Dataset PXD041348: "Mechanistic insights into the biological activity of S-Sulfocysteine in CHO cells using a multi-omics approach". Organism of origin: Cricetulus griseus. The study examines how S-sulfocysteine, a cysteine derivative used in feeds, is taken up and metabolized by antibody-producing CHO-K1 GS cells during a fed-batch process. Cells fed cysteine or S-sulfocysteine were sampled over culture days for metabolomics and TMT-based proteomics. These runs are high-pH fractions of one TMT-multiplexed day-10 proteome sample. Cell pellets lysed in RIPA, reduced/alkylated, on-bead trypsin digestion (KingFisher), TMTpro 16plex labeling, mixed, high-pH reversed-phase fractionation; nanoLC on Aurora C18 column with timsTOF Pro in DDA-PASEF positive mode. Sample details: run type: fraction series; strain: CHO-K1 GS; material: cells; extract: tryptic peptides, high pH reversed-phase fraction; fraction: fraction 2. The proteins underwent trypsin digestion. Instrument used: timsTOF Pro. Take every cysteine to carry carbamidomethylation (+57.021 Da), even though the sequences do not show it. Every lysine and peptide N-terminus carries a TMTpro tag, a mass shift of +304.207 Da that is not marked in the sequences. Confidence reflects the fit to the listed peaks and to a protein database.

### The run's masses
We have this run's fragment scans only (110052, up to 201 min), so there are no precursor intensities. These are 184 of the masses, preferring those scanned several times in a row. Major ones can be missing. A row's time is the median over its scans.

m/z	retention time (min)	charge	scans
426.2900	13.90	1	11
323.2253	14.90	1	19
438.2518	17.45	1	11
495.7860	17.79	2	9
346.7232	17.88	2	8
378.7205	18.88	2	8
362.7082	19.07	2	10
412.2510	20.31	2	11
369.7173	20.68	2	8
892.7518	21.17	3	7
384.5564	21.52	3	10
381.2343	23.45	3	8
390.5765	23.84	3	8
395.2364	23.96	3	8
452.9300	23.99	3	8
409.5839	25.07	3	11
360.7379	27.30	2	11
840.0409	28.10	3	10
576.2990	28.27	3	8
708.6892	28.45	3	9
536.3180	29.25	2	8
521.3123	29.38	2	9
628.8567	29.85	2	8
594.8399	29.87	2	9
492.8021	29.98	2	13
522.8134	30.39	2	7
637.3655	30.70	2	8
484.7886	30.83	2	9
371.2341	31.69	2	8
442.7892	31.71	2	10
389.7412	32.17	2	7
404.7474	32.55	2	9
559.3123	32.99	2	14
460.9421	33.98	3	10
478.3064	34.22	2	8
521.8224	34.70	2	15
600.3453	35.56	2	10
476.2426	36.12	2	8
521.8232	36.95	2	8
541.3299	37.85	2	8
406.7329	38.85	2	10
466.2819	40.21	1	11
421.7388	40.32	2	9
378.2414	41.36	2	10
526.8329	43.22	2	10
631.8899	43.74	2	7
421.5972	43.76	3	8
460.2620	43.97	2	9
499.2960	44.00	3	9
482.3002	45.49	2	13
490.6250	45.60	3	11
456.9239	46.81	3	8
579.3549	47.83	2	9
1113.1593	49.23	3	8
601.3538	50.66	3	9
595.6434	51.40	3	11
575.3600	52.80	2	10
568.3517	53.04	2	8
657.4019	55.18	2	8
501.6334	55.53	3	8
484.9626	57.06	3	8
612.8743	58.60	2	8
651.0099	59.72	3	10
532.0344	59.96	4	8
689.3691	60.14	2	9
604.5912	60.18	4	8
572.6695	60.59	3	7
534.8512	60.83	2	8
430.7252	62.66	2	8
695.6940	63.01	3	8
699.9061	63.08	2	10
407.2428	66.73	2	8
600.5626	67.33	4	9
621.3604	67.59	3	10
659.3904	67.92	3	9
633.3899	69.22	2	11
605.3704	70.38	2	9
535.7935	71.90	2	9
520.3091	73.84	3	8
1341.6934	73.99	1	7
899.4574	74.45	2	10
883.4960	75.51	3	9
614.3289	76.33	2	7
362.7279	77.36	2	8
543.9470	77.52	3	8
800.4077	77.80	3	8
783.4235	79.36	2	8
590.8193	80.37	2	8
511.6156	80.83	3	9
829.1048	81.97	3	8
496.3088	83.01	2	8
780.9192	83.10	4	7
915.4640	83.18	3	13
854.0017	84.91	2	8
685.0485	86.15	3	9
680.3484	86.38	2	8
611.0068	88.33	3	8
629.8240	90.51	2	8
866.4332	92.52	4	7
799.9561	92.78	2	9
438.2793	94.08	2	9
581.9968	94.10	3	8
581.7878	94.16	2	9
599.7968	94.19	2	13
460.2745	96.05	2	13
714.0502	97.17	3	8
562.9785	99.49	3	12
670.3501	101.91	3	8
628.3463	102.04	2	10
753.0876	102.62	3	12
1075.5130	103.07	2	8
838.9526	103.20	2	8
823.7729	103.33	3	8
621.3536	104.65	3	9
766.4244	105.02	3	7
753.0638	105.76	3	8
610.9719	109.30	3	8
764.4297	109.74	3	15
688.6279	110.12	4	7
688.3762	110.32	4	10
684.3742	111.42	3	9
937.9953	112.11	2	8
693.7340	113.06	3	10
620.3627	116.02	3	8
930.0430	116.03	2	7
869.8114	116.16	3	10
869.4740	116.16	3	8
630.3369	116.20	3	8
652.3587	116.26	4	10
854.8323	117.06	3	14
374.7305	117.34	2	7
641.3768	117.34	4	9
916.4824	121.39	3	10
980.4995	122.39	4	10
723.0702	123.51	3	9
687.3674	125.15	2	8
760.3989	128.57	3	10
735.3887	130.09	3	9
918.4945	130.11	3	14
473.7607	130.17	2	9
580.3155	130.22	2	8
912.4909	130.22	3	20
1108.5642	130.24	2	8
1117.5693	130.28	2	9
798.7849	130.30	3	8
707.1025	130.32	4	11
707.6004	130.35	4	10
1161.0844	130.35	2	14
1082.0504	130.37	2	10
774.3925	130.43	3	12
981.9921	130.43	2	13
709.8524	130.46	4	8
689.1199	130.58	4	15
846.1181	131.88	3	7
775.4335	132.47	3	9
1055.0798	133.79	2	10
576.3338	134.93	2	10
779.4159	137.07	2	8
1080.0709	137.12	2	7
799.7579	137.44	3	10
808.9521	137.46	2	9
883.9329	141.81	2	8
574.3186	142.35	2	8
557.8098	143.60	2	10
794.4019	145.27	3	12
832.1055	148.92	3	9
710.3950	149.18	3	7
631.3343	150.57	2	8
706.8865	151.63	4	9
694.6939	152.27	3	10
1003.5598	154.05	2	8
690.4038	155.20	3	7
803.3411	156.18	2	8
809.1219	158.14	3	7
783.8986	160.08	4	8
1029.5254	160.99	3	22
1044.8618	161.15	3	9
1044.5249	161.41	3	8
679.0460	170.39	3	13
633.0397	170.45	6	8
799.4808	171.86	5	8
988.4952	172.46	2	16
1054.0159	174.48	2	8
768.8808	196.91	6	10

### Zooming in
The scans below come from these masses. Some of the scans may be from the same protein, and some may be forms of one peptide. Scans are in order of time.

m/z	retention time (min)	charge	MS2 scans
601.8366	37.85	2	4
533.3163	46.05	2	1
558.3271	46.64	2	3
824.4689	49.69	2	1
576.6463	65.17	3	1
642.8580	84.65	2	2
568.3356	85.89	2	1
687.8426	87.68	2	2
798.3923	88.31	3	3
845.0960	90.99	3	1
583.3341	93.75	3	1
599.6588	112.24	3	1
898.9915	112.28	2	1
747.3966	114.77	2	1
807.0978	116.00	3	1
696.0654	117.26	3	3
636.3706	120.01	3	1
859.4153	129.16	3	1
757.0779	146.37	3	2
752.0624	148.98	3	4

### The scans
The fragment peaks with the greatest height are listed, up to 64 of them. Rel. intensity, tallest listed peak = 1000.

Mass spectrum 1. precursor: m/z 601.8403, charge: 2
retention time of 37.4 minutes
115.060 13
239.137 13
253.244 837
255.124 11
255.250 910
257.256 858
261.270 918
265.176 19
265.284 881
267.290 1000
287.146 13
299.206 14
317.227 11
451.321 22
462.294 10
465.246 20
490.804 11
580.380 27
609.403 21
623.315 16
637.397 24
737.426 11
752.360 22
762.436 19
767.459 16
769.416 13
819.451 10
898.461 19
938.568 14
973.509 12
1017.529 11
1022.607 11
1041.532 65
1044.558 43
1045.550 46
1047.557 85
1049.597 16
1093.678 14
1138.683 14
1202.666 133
Best match: no peptide assigned

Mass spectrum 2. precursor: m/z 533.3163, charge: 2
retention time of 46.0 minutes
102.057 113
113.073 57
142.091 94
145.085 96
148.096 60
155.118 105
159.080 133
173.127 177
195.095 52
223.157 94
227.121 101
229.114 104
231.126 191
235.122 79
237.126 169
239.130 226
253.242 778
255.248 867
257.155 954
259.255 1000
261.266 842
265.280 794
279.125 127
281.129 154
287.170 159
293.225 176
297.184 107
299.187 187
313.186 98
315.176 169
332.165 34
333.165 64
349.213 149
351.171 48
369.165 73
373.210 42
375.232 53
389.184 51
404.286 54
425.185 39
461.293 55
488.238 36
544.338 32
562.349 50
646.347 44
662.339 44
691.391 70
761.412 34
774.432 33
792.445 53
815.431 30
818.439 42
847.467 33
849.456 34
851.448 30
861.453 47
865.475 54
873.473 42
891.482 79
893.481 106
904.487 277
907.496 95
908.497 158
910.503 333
Best match: VGTETVR
Assignment confidence: 90%
Source protein: Phosphoribosylformylglycinamidine synthase (Pfas, A0A8C2QDY9)
Annotation:
m/z 375.23: y3
m/z 662.34: y6
m/z 404.29: b1
m/z 461.29: b2
m/z 562.35: b3
m/z 691.39: b4
m/z 792.45: b5
m/z 257.16: y2-NH3
m/z 544.34: b3-H2O
m/z 774.43: b5-H2O

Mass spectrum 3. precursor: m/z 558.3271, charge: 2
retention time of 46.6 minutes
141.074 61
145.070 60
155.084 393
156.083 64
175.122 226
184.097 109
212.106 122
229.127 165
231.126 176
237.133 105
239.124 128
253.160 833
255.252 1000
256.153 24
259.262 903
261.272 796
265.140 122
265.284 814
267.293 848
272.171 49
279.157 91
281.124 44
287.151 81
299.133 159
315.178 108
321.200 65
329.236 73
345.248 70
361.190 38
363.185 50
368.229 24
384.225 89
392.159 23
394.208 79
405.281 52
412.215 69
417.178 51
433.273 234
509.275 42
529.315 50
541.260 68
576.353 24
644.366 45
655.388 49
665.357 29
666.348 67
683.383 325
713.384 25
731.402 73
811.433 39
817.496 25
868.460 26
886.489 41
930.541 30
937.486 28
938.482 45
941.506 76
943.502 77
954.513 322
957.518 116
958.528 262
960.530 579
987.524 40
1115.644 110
Best match: QPGGSIPR
Assignment confidence: 90%
Source protein: Phosphoribosylformylglycinamidine synthase (Pfas, A0A8C2QDY9)
Annotation:
m/z 175.12: y1
m/z 272.17: y2
m/z 529.32: y5
m/z 683.38: y7
m/z 433.27: b1
m/z 644.37: b4
m/z 731.40: b5
m/z 368.23: y3-NH3
m/z 256.15: y5-H2O²⁺
m/z 666.35: y7-NH3
m/z 713.38: b5-H2O
m/z 405.28: a1
m/z 1115.64: precursor

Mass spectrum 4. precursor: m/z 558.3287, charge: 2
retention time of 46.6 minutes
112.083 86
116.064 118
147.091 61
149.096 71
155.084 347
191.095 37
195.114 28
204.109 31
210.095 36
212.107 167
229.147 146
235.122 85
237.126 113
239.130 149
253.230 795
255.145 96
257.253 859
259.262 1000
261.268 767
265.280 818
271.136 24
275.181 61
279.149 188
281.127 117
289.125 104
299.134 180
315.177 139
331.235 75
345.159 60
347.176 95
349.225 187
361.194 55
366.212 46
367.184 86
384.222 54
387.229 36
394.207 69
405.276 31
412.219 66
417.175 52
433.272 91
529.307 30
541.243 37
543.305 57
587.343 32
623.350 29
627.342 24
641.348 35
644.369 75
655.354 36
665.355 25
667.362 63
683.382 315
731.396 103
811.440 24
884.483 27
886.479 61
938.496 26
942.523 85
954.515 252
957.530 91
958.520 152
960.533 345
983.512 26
Same precursor as scan 3 and at about the same time. Recurring here: that scan's b1, b4, b5, y5 and y7.
Best match: QPGGSIPR
Assignment confidence: 90%
Source protein: Phosphoribosylformylglycinamidine synthase (Pfas, A0A8C2QDY9)
Annotation:
m/z 529.31: y5
m/z 683.38: y7
m/z 433.27: b1
m/z 587.34: b3
m/z 644.37: b4
m/z 731.40: b5
m/z 255.15: y2-NH3
m/z 627.34: b4-NH3
m/z 405.28: a1

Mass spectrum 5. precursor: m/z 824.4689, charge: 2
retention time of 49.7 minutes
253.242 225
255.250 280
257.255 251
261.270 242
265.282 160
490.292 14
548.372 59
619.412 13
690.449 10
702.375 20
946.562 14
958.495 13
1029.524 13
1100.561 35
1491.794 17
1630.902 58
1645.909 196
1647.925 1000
Best match: GQPDQQAAPK
Assignment confidence: 90%
Source protein: Disabled 2, mitogen-responsive phosphoprotein (Dab2, A0A8C2MQT1)
Annotation:
m/z 548.37: y2
m/z 619.41: y3
m/z 690.45: y4
m/z 946.56: y6
m/z 490.29: b2
m/z 702.38: b4
m/z 958.50: b6
m/z 1029.52: b7
m/z 1100.56: b8
m/z 1647.93: precursor

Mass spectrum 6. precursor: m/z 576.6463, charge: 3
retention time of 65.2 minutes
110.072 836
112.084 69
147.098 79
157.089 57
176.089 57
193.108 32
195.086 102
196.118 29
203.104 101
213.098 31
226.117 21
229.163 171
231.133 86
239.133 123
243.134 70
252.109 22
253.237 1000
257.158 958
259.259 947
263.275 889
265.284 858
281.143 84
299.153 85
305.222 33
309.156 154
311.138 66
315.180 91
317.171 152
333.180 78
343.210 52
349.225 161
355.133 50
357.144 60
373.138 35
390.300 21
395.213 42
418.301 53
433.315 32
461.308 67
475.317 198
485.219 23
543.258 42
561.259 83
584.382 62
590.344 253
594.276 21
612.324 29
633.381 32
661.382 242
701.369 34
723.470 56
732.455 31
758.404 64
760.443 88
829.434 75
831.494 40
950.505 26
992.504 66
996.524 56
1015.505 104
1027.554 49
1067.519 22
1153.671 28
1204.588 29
Best match: LGHTGEAGPQAMVR
Assignment confidence: 90%
Source protein: Phosphoribosylformylglycinamidine synthase (Pfas, A0A8C2QDY9)
Annotation:
m/z 701.37: y6
m/z 758.40: y7
m/z 829.43: y8
m/z 1015.51: y10
m/z 418.30: b1
m/z 475.32: b2
m/z 1027.55: b8
m/z 257.16: y2-NH3
m/z 390.30: a1
m/z 584.38: a3
m/z 110.07: imm(H)

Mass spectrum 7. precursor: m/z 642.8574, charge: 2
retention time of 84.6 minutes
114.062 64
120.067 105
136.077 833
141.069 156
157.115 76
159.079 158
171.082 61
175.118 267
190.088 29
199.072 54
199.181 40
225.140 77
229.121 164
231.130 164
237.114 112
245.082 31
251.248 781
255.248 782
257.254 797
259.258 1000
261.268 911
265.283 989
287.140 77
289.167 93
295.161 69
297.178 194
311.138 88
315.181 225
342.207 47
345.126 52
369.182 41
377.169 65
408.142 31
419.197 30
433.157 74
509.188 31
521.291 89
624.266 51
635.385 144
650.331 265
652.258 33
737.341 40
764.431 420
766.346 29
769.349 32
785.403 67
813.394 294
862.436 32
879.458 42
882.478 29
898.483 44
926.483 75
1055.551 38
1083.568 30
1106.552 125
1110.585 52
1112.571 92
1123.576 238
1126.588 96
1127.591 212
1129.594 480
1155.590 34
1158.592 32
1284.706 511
Best match: TDEYLLAR
Assignment confidence: 99%
Source protein: Disabled 2, mitogen-responsive phosphoprotein (Dab2, A0A8C2MQT1)
Annotation:
m/z 175.12: y1
m/z 635.39: y5
m/z 764.43: y6
m/z 879.46: y7
m/z 521.29: b2
m/z 650.33: b3
m/z 813.39: b4
m/z 926.48: b5
m/z 1110.59: b7
m/z 342.21: y3-NH3
m/z 862.44: y7-NH3
m/z 785.40: a4
m/z 898.48: a5
m/z 1284.71: precursor
m/z 408.14: int. DEY
m/z 136.08: imm(Y)

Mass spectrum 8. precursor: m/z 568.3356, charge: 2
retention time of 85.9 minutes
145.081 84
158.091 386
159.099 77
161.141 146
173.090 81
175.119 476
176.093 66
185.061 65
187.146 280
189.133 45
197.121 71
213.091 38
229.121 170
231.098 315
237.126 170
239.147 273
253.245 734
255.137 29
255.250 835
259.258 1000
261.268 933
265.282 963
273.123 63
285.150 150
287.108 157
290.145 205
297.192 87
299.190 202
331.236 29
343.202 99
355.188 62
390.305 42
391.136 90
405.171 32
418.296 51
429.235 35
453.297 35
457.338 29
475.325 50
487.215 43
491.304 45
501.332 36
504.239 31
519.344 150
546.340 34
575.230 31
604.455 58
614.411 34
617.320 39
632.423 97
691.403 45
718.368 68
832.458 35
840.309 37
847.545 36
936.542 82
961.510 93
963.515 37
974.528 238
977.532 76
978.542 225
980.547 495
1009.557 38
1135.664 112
Best match: ITLVDDR
Assignment confidence: 99%
Source protein: Phosphoribosylformylglycinamidine synthase (Pfas, A0A8C2QDY9)
Annotation:
m/z 175.12: y1
m/z 290.15: y2
m/z 405.17: y3
m/z 504.24: y4
m/z 617.32: y5
m/z 718.37: y6
m/z 418.30: b1
m/z 519.34: b2
m/z 632.42: b3
m/z 158.09: y1-NH3
m/z 487.22: y4-NH3
m/z 501.33: b2-H2O
m/z 614.41: b3-H2O
m/z 390.31: a1
m/z 1135.66: precursor

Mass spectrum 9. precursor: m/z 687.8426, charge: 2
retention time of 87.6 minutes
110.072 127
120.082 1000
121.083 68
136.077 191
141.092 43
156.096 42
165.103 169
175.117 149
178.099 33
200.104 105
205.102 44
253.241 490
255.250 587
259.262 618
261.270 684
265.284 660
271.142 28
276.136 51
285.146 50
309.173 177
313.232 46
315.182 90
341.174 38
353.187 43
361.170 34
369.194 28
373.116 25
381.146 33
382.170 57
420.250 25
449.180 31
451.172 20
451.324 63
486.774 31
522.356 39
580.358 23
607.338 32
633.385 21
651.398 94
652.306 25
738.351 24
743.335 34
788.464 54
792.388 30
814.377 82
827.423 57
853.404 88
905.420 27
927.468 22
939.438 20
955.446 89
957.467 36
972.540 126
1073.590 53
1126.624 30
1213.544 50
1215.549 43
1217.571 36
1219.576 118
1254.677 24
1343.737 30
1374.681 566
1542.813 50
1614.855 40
Best match: DYCAICLR
Assignment confidence: 90%
Source protein: FHF complex subunit HOOK interacting protein 2A (Fhip2a, A0A8C2MFB5)
Annotation:
m/z 175.12: y1
m/z 792.39: y6
m/z 955.45: y7
m/z 743.34: b3
m/z 814.38: b4
m/z 927.47: b5
m/z 1374.68: precursor
m/z 136.08: imm(Y)

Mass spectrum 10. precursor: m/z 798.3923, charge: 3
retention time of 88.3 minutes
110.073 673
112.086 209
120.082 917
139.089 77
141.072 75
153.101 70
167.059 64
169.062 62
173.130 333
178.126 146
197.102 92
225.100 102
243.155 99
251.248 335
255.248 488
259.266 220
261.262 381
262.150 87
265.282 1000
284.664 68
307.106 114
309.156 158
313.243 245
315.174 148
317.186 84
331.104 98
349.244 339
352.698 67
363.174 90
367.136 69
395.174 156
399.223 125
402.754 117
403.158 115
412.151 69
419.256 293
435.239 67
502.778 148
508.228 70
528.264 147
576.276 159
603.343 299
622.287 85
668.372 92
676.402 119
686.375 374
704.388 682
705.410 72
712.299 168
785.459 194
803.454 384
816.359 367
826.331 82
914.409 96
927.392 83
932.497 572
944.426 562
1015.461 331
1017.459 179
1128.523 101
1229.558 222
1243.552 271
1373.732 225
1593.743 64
Best match: NPSTVEAFDLAQSNSEHSR
Assignment confidence: 99%
Source protein: Phosphoribosylformylglycinamidine synthase (Pfas, A0A8C2QDY9)
Annotation:
m/z 262.15: y2
m/z 816.36: y7
m/z 944.43: y8
m/z 1015.46: y9
m/z 508.23: y9²⁺
m/z 1128.52: y10
m/z 1243.55: y11
m/z 622.29: y11²⁺
m/z 419.26: b1
m/z 603.34: b3
m/z 704.39: b4
m/z 803.45: b5
m/z 932.50: b6
m/z 712.30: y6-NH3
m/z 927.39: y8-NH3
m/z 686.38: b4-H2O
m/z 785.46: b5-H2O
m/z 110.07: imm(H)
m/z 112.09: imm(R-NH3)
m/z 120.08: imm(F)

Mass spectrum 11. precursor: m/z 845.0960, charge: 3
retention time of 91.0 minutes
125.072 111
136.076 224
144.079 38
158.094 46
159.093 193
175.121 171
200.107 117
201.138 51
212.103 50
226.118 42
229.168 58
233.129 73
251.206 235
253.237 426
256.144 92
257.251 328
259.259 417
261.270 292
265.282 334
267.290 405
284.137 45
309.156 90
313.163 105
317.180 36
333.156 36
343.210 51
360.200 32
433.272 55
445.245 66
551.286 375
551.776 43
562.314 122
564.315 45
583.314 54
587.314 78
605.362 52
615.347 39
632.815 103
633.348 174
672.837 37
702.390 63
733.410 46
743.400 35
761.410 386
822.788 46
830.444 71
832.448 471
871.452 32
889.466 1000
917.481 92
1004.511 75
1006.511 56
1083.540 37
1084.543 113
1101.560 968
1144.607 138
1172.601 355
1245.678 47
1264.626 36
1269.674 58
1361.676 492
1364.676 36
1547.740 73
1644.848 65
Best match: QEAQAGPWPYPSSQTQQAVR
Assignment confidence: 99%
Source protein: Disabled 2, mitogen-responsive phosphoprotein (Dab2, A0A8C2MQT1)
Annotation:
m/z 175.12: y1
m/z 702.39: y6
m/z 830.44: y7
m/z 917.48: y8
m/z 1004.51: y9
m/z 1101.56: y10
m/z 551.29: y10²⁺
m/z 1264.63: y11
m/z 632.82: y11²⁺
m/z 1361.68: y12
m/z 1547.74: y13
m/z 433.27: b1
m/z 562.31: b2
m/z 633.35: b3
m/z 761.41: b4
m/z 832.45: b5
m/z 889.47: b6
m/z 1172.60: b8
m/z 158.09: y1-NH3
m/z 1083.54: y10-H2O
m/z 1084.54: y10-NH3
m/z 672.84: y12-NH3²⁺
m/z 615.35: b3-H2O
m/z 743.40: b4-H2O
m/z 871.45: b6-H2O
m/z 605.36: a3
m/z 733.41: a4
m/z 1144.61: a8
m/z 226.12: int. AGP
m/z 256.14: int. PW-CO
m/z 284.14: int. PW
m/z 136.08: imm(Y)
m/z 159.09: imm(W)

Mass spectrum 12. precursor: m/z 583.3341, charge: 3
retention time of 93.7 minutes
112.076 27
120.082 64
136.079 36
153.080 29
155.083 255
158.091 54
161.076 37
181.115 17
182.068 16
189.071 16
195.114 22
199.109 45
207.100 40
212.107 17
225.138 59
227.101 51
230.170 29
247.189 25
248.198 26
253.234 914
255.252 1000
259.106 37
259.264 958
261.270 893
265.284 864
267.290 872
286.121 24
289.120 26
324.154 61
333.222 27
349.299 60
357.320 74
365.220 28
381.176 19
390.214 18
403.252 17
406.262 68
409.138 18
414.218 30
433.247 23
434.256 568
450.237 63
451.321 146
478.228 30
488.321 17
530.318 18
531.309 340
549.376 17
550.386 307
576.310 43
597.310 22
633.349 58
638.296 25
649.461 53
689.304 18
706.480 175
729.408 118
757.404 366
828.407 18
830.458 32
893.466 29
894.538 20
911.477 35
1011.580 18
Best match: EPPEPGMGVVK
Assignment confidence: 99%
Source protein: Phosphoribosylformylglycinamidine synthase (Pfas, A0A8C2QDY9)
Annotation:
m/z 451.32: y1
m/z 550.39: y2
m/z 649.46: y3
m/z 706.48: y4
m/z 894.54: y6
m/z 434.26: b1
m/z 531.31: b2
m/z 757.40: b4
m/z 911.48: b6
m/z 893.47: b6-H2O
m/z 406.26: a1
m/z 729.41: a4
m/z 286.12: int. PGM
m/z 324.15: int. PPE
m/z 381.18: int. PEPG
m/z 478.23: int. PPEPG

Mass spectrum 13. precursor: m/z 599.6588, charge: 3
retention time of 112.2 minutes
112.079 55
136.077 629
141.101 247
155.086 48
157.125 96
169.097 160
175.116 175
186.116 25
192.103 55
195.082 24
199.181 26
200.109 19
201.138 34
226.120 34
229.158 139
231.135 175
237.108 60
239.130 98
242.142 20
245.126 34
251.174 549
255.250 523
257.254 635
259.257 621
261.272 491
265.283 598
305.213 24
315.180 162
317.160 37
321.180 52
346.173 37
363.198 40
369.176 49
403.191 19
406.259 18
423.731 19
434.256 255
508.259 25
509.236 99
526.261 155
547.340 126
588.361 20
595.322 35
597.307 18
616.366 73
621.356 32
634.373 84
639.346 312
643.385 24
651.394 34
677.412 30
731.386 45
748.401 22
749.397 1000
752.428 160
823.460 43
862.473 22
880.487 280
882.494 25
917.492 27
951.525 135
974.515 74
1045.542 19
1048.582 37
Best match: ELSDPAGAIIYTSR
Assignment confidence: 99%
Source protein: Phosphoribosylformylglycinamidine synthase (Pfas, A0A8C2QDY9)
Annotation:
m/z 175.12: y1
m/z 363.20: y3
m/z 526.26: y4
m/z 639.35: y5
m/z 752.43: y6
m/z 823.46: y7
m/z 880.49: y8
m/z 951.53: y9
m/z 1048.58: y10
m/z 434.26: b1
m/z 547.34: b2
m/z 634.37: b3
m/z 749.40: b4
m/z 917.49: b6
m/z 974.52: b7
m/z 1045.54: b8
m/z 245.13: y2-NH3
m/z 346.17: y3-NH3
m/z 509.24: y4-NH3
m/z 862.47: y8-H2O
m/z 616.37: b3-H2O
m/z 731.39: b4-H2O
m/z 406.26: a1
m/z 141.10: int. PA-CO
m/z 169.10: int. PA
m/z 226.12: int. PAG
m/z 136.08: imm(Y)
m/z 305.21: intact tag

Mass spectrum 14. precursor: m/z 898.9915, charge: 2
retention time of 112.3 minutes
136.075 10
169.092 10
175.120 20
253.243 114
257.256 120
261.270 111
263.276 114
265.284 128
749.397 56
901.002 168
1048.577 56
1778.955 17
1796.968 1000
Same neutral mass as scan 13, in a different charge state and at about the same time. Recurring here: that scan's b4, y1 and y10.
Best match: ELSDPAGAIIYTSR
Assignment confidence: 60%
Source protein: Phosphoribosylformylglycinamidine synthase (Pfas, A0A8C2QDY9), if the peptide is right
Annotation:
m/z 175.12: y1
m/z 1048.58: y10
m/z 749.40: b4
m/z 1796.97: precursor
m/z 136.08: imm(Y)

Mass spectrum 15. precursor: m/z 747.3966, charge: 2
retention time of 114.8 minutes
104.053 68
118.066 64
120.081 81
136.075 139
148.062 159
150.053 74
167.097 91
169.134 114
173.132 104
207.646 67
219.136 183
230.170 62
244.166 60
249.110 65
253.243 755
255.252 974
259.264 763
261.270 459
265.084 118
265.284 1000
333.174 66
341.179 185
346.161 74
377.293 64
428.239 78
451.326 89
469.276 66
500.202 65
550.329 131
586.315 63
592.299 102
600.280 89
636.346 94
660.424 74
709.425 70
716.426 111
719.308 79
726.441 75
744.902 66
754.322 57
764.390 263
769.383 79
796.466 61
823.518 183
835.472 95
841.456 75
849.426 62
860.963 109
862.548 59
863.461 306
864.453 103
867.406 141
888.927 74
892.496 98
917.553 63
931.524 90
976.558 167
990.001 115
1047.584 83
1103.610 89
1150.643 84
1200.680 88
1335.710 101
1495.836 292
Best match: LCGEVLATPTE
Assignment confidence: 85%
Source protein: FHF complex subunit HOOK interacting protein 2A (Fhip2a, A0A8C2MFB5)
Annotation:
m/z 148.06: y1
m/z 249.11: y2
m/z 346.16: y3
m/z 764.39: b4
m/z 863.46: b5
m/z 976.56: b6
m/z 1047.58: b7
m/z 550.33: a2
m/z 835.47: a5

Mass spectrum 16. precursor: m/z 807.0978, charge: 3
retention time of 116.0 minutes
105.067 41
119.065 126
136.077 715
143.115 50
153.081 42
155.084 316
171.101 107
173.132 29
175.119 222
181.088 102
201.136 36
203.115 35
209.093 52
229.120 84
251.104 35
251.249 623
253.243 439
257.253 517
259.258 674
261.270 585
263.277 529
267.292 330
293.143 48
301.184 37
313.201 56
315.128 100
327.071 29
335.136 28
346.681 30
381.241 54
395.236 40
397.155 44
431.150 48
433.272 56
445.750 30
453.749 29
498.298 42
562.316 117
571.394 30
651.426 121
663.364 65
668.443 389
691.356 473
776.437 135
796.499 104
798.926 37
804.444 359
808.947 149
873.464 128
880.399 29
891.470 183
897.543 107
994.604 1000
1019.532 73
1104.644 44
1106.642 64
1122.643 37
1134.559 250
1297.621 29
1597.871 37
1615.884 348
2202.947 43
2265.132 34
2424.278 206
Best match: QEELSQDYQPTQPGLLLR
Assignment confidence: 99%
Source protein: Phosphoribosylformylglycinamidine synthase (Pfas, A0A8C2QDY9)
Annotation:
m/z 175.12: y1
m/z 571.39: y5
m/z 668.44: y6
m/z 796.50: y7
m/z 897.54: y8
m/z 994.60: y9
m/z 433.27: b1
m/z 562.32: b2
m/z 691.36: b3
m/z 804.44: b4
m/z 891.47: b5
m/z 1019.53: b6
m/z 1134.56: b7
m/z 1297.62: b8
m/z 651.43: y6-NH3
m/z 1104.64: y10-H2O
m/z 873.46: b5-H2O
m/z 663.36: a3
m/z 136.08: imm(Y)

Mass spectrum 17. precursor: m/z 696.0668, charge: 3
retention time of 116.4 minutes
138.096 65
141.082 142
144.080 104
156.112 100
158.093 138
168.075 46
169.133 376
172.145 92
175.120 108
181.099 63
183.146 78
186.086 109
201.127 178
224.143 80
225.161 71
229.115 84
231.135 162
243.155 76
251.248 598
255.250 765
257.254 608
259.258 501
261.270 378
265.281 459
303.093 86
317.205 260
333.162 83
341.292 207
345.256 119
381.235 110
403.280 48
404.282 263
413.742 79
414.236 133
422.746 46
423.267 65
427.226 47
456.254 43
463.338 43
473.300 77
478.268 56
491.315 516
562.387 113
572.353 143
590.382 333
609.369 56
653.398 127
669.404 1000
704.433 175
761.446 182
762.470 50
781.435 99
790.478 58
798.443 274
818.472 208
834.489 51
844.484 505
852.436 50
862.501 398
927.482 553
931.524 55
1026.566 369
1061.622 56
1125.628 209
Best match: VSVNGTVVVEEPVGQLR
Assignment confidence: 99%
Source protein: Phosphoribosylformylglycinamidine synthase (Pfas, A0A8C2QDY9)
Annotation:
m/z 175.12: y1
m/z 572.35: y5
m/z 669.40: y6
m/z 798.44: y7
m/z 927.48: y8
m/z 1026.57: y9
m/z 1125.63: y10
m/z 404.28: b1
m/z 491.32: b2
m/z 590.38: b3
m/z 704.43: b4
m/z 761.45: b5
m/z 862.50: b6
m/z 158.09: y1-NH3
m/z 456.25: y4-NH3
m/z 473.30: b2-H2O
m/z 844.48: b6-H2O
m/z 562.39: a3
m/z 186.09: int. GQ

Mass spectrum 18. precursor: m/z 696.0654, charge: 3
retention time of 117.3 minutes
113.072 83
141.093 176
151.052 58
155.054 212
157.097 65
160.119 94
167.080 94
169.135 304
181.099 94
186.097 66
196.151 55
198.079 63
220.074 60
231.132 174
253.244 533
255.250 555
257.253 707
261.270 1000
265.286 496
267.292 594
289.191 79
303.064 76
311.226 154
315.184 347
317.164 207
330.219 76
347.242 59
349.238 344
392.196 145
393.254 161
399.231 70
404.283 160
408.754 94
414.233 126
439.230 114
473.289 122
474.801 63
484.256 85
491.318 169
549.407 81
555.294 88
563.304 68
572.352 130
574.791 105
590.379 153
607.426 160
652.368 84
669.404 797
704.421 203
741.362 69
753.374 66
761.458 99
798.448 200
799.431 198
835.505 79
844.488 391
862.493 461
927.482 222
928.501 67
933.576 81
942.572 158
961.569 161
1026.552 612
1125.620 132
The same precursor as scan 17. The peaks in common include that scan's b5, b6, y5, y6, y7, y8, y9 and y10.
Best match: VSVNGTVVVEEPVGQLR
Assignment confidence: 99%
Source protein: Phosphoribosylformylglycinamidine synthase (Pfas, A0A8C2QDY9)
Annotation:
m/z 473.29: y4
m/z 572.35: y5
m/z 669.40: y6
m/z 798.45: y7
m/z 927.48: y8
m/z 1026.55: y9
m/z 1125.62: y10
m/z 404.28: b1
m/z 491.32: b2
m/z 590.38: b3
m/z 704.42: b4
m/z 761.46: b5
m/z 862.49: b6
m/z 961.57: b7
m/z 399.23: y3-NH3
m/z 652.37: y6-NH3
m/z 844.49: b6-H2O

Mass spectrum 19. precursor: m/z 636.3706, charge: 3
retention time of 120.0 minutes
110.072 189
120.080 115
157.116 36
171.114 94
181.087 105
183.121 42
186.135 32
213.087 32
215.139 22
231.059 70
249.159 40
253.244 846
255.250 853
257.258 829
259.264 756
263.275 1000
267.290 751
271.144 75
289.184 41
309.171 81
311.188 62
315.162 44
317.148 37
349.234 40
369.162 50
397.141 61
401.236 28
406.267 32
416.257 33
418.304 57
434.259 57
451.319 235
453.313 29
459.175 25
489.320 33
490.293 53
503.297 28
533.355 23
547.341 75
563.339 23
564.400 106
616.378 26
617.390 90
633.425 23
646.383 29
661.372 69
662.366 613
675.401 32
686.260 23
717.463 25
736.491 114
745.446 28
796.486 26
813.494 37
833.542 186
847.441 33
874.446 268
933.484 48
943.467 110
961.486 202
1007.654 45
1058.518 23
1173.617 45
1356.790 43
Best match: EIDPDSIPTAIK
Assignment confidence: 99%
Source protein: Serine/Arginine-related protein 53 isoform X2 (Rsrc1, A0A8C2LIG2)
Annotation:
m/z 451.32: y1
m/z 564.40: y2
m/z 736.49: y4
m/z 833.54: y5
m/z 434.26: b1
m/z 547.34: b2
m/z 662.37: b3
m/z 874.45: b5
m/z 961.49: b6
m/z 943.47: b6-H2O
m/z 406.27: a1
m/z 933.48: a6

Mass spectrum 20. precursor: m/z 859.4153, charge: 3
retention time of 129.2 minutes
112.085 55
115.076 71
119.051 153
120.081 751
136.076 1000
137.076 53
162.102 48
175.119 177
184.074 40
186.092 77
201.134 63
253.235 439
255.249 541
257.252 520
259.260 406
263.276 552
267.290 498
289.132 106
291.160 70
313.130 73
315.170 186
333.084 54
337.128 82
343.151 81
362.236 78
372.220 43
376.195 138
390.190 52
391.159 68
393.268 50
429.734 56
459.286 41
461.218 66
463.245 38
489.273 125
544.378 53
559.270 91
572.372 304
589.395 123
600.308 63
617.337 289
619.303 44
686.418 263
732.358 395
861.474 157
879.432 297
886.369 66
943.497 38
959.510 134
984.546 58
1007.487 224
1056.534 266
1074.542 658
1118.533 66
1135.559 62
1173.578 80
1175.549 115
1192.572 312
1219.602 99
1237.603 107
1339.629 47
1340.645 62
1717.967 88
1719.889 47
Best match: GPLNGDTDYFGQQFDQISNR
Assignment confidence: 99%
Source protein: Disabled 2, mitogen-responsive phosphoprotein (Dab2, A0A8C2MQT1)
Annotation:
m/z 175.12: y1
m/z 376.20: y3
m/z 489.27: y4
m/z 617.34: y5
m/z 732.36: y6
m/z 879.43: y7
m/z 1007.49: y8
m/z 1135.56: y9
m/z 1192.57: y10
m/z 1339.63: y11
m/z 362.24: b1
m/z 459.29: b2
m/z 572.37: b3
m/z 686.42: b4
m/z 959.51: b7
m/z 1074.54: b8
m/z 1237.60: b9
m/z 600.31: y5-NH3
m/z 1118.53: y9-NH3
m/z 559.27: y9-H2O²⁺
m/z 1175.55: y10-NH3
m/z 1056.53: b8-H2O
m/z 1219.60: b9-H2O
m/z 544.38: a3
m/z 391.16: int. QFD
m/z 461.22: int. FGQQ
m/z 120.08: imm(F)
m/z 136.08: imm(Y)

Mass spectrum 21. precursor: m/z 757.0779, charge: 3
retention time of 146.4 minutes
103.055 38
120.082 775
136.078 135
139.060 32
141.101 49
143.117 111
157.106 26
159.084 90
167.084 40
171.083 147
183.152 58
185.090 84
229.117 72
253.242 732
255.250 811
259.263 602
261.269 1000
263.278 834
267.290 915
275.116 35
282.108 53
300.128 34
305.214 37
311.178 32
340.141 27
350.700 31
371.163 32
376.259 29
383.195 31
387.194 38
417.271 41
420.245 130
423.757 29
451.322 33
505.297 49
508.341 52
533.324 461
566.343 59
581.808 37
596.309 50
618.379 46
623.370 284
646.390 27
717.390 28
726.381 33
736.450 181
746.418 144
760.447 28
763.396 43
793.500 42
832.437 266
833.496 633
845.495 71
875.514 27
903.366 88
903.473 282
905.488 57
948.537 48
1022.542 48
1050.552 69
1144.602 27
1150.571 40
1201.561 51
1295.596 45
Best match: DIPSDAFTGLDPLGDK
Assignment confidence: 99%
Source protein: Disabled 2, mitogen-responsive phosphoprotein (Dab2, A0A8C2MQT1)
Annotation:
m/z 451.32: y1
m/z 566.34: y2
m/z 623.37: y3
m/z 736.45: y4
m/z 833.50: y5
m/z 948.54: y6
m/z 420.25: b1
m/z 533.32: b2
m/z 832.44: b5
m/z 903.47: b6
m/z 1050.55: b7
m/z 1022.54: a7
m/z 383.20: int. GLDP
m/z 120.08: imm(F)
m/z 305.21: intact tag

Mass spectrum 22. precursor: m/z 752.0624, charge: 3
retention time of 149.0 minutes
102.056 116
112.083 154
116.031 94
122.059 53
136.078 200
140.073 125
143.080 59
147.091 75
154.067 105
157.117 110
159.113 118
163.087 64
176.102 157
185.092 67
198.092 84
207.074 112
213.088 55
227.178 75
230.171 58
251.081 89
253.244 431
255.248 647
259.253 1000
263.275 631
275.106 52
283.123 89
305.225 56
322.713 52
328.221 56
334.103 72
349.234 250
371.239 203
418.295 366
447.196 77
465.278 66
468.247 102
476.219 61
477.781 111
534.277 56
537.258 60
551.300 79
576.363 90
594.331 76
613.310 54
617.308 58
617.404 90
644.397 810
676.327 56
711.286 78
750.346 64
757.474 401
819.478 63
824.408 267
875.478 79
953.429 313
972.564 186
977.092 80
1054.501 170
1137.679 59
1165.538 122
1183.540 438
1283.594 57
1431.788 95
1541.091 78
Best match: LPELQSVETELCYNVR
Assignment confidence: 99%
Source protein: Phosphoribosylformylglycinamidine synthase (Pfas, A0A8C2QDY9)
Annotation:
m/z 551.30: y4
m/z 824.41: y6
m/z 1054.50: y8
m/z 1183.54: y9
m/z 418.30: b1
m/z 644.40: b3
m/z 757.47: b4
m/z 972.56: b6
m/z 534.28: y4-NH3
m/z 1165.54: y9-H2O
m/z 676.33: y11-H2O²⁺
m/z 468.25: int. PELQ
m/z 102.06: imm(E)
m/z 136.08: imm(Y)

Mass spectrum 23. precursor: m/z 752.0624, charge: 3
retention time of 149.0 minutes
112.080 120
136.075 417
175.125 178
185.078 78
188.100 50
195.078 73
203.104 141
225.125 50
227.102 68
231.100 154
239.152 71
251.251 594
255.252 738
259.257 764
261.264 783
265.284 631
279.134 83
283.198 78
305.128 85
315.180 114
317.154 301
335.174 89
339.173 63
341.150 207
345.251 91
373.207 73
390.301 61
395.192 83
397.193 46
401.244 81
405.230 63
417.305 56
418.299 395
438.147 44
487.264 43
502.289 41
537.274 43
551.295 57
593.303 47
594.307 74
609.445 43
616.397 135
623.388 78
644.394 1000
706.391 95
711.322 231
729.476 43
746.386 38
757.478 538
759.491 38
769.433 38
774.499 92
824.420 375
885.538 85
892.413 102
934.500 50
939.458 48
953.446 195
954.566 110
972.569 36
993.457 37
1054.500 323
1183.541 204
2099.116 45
The same precursor as scan 22 and at about the same time. The peaks in common include that scan's b1, b3, b4, b6, y4, y8 and y9.
Best match: LPELQSVETELCYNVR
Assignment confidence: 99%
Source protein: Phosphoribosylformylglycinamidine synthase (Pfas, A0A8C2QDY9)
Annotation:
m/z 551.30: y4
m/z 711.32: y5
m/z 953.45: y7
m/z 1054.50: y8
m/z 1183.54: y9
m/z 418.30: b1
m/z 644.39: b3
m/z 757.48: b4
m/z 885.54: b5
m/z 972.57: b6
m/z 954.57: b6-H2O
m/z 390.30: a1
m/z 616.40: a3
m/z 746.39: precursor-NH3³⁺
m/z 438.15: int. CYN
m/z 136.08: imm(Y)

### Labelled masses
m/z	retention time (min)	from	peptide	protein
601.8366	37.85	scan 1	no label	-
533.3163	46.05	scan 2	VGTETVR	Pfas
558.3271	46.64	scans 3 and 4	QPGGSIPR	Pfas
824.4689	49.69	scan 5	GQPDQQAAPK	Dab2
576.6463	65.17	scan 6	LGHTGEAGPQAMVR	Pfas
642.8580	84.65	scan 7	TDEYLLAR	Dab2
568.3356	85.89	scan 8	ITLVDDR	Pfas
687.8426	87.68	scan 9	DYCAICLR	Fhip2a
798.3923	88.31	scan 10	NPSTVEAFDLAQSNSEHSR	Pfas
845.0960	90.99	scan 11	QEAQAGPWPYPSSQTQQAVR	Dab2
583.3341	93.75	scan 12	EPPEPGMGVVK	Pfas
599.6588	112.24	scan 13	ELSDPAGAIIYTSR	Pfas
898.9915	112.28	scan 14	ELSDPAGAIIYTSR (uncertain)	Pfas, if the peptide is right
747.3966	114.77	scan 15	LCGEVLATPTE	Fhip2a
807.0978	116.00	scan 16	QEELSQDYQPTQPGLLLR	Pfas
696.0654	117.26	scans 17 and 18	VSVNGTVVVEEPVGQLR	Pfas
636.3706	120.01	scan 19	EIDPDSIPTAIK	Rsrc1
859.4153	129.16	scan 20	GPLNGDTDYFGQQFDQISNR	Dab2
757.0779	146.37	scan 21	DIPSDAFTGLDPLGDK	Dab2
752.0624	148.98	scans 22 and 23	LPELQSVETELCYNVR	Pfas

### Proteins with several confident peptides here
- Scans 2, 3, 4, 6, 8, 10, 12, 13, 16, 17, 18, 22 and 23: 10 peptides of Phosphoribosylformylglycinamidine synthase (Pfas, A0A8C2QDY9). These scans cover residues 30-45, 213-231, 441-451, 528-541, 598-604, 812-818, 978-1008, 1057-1064 and 1178-1195 of its 1338 residues. Scan 14 may belong here too.
- Scans 5, 7, 11, 20 and 21: 5 peptides of Disabled 2, mitogen-responsive phosphoprotein (Dab2, A0A8C2MQT1). These scans cover residues 12-21, 35-42, 334-353, 357-376 and 627-642 of its 765 residues.
- Scans 9 and 15: 2 peptides of FHF complex subunit HOOK interacting protein 2A (Fhip2a, A0A8C2MFB5). These scans cover residues 138-148 and 599-606 of its 760 residues.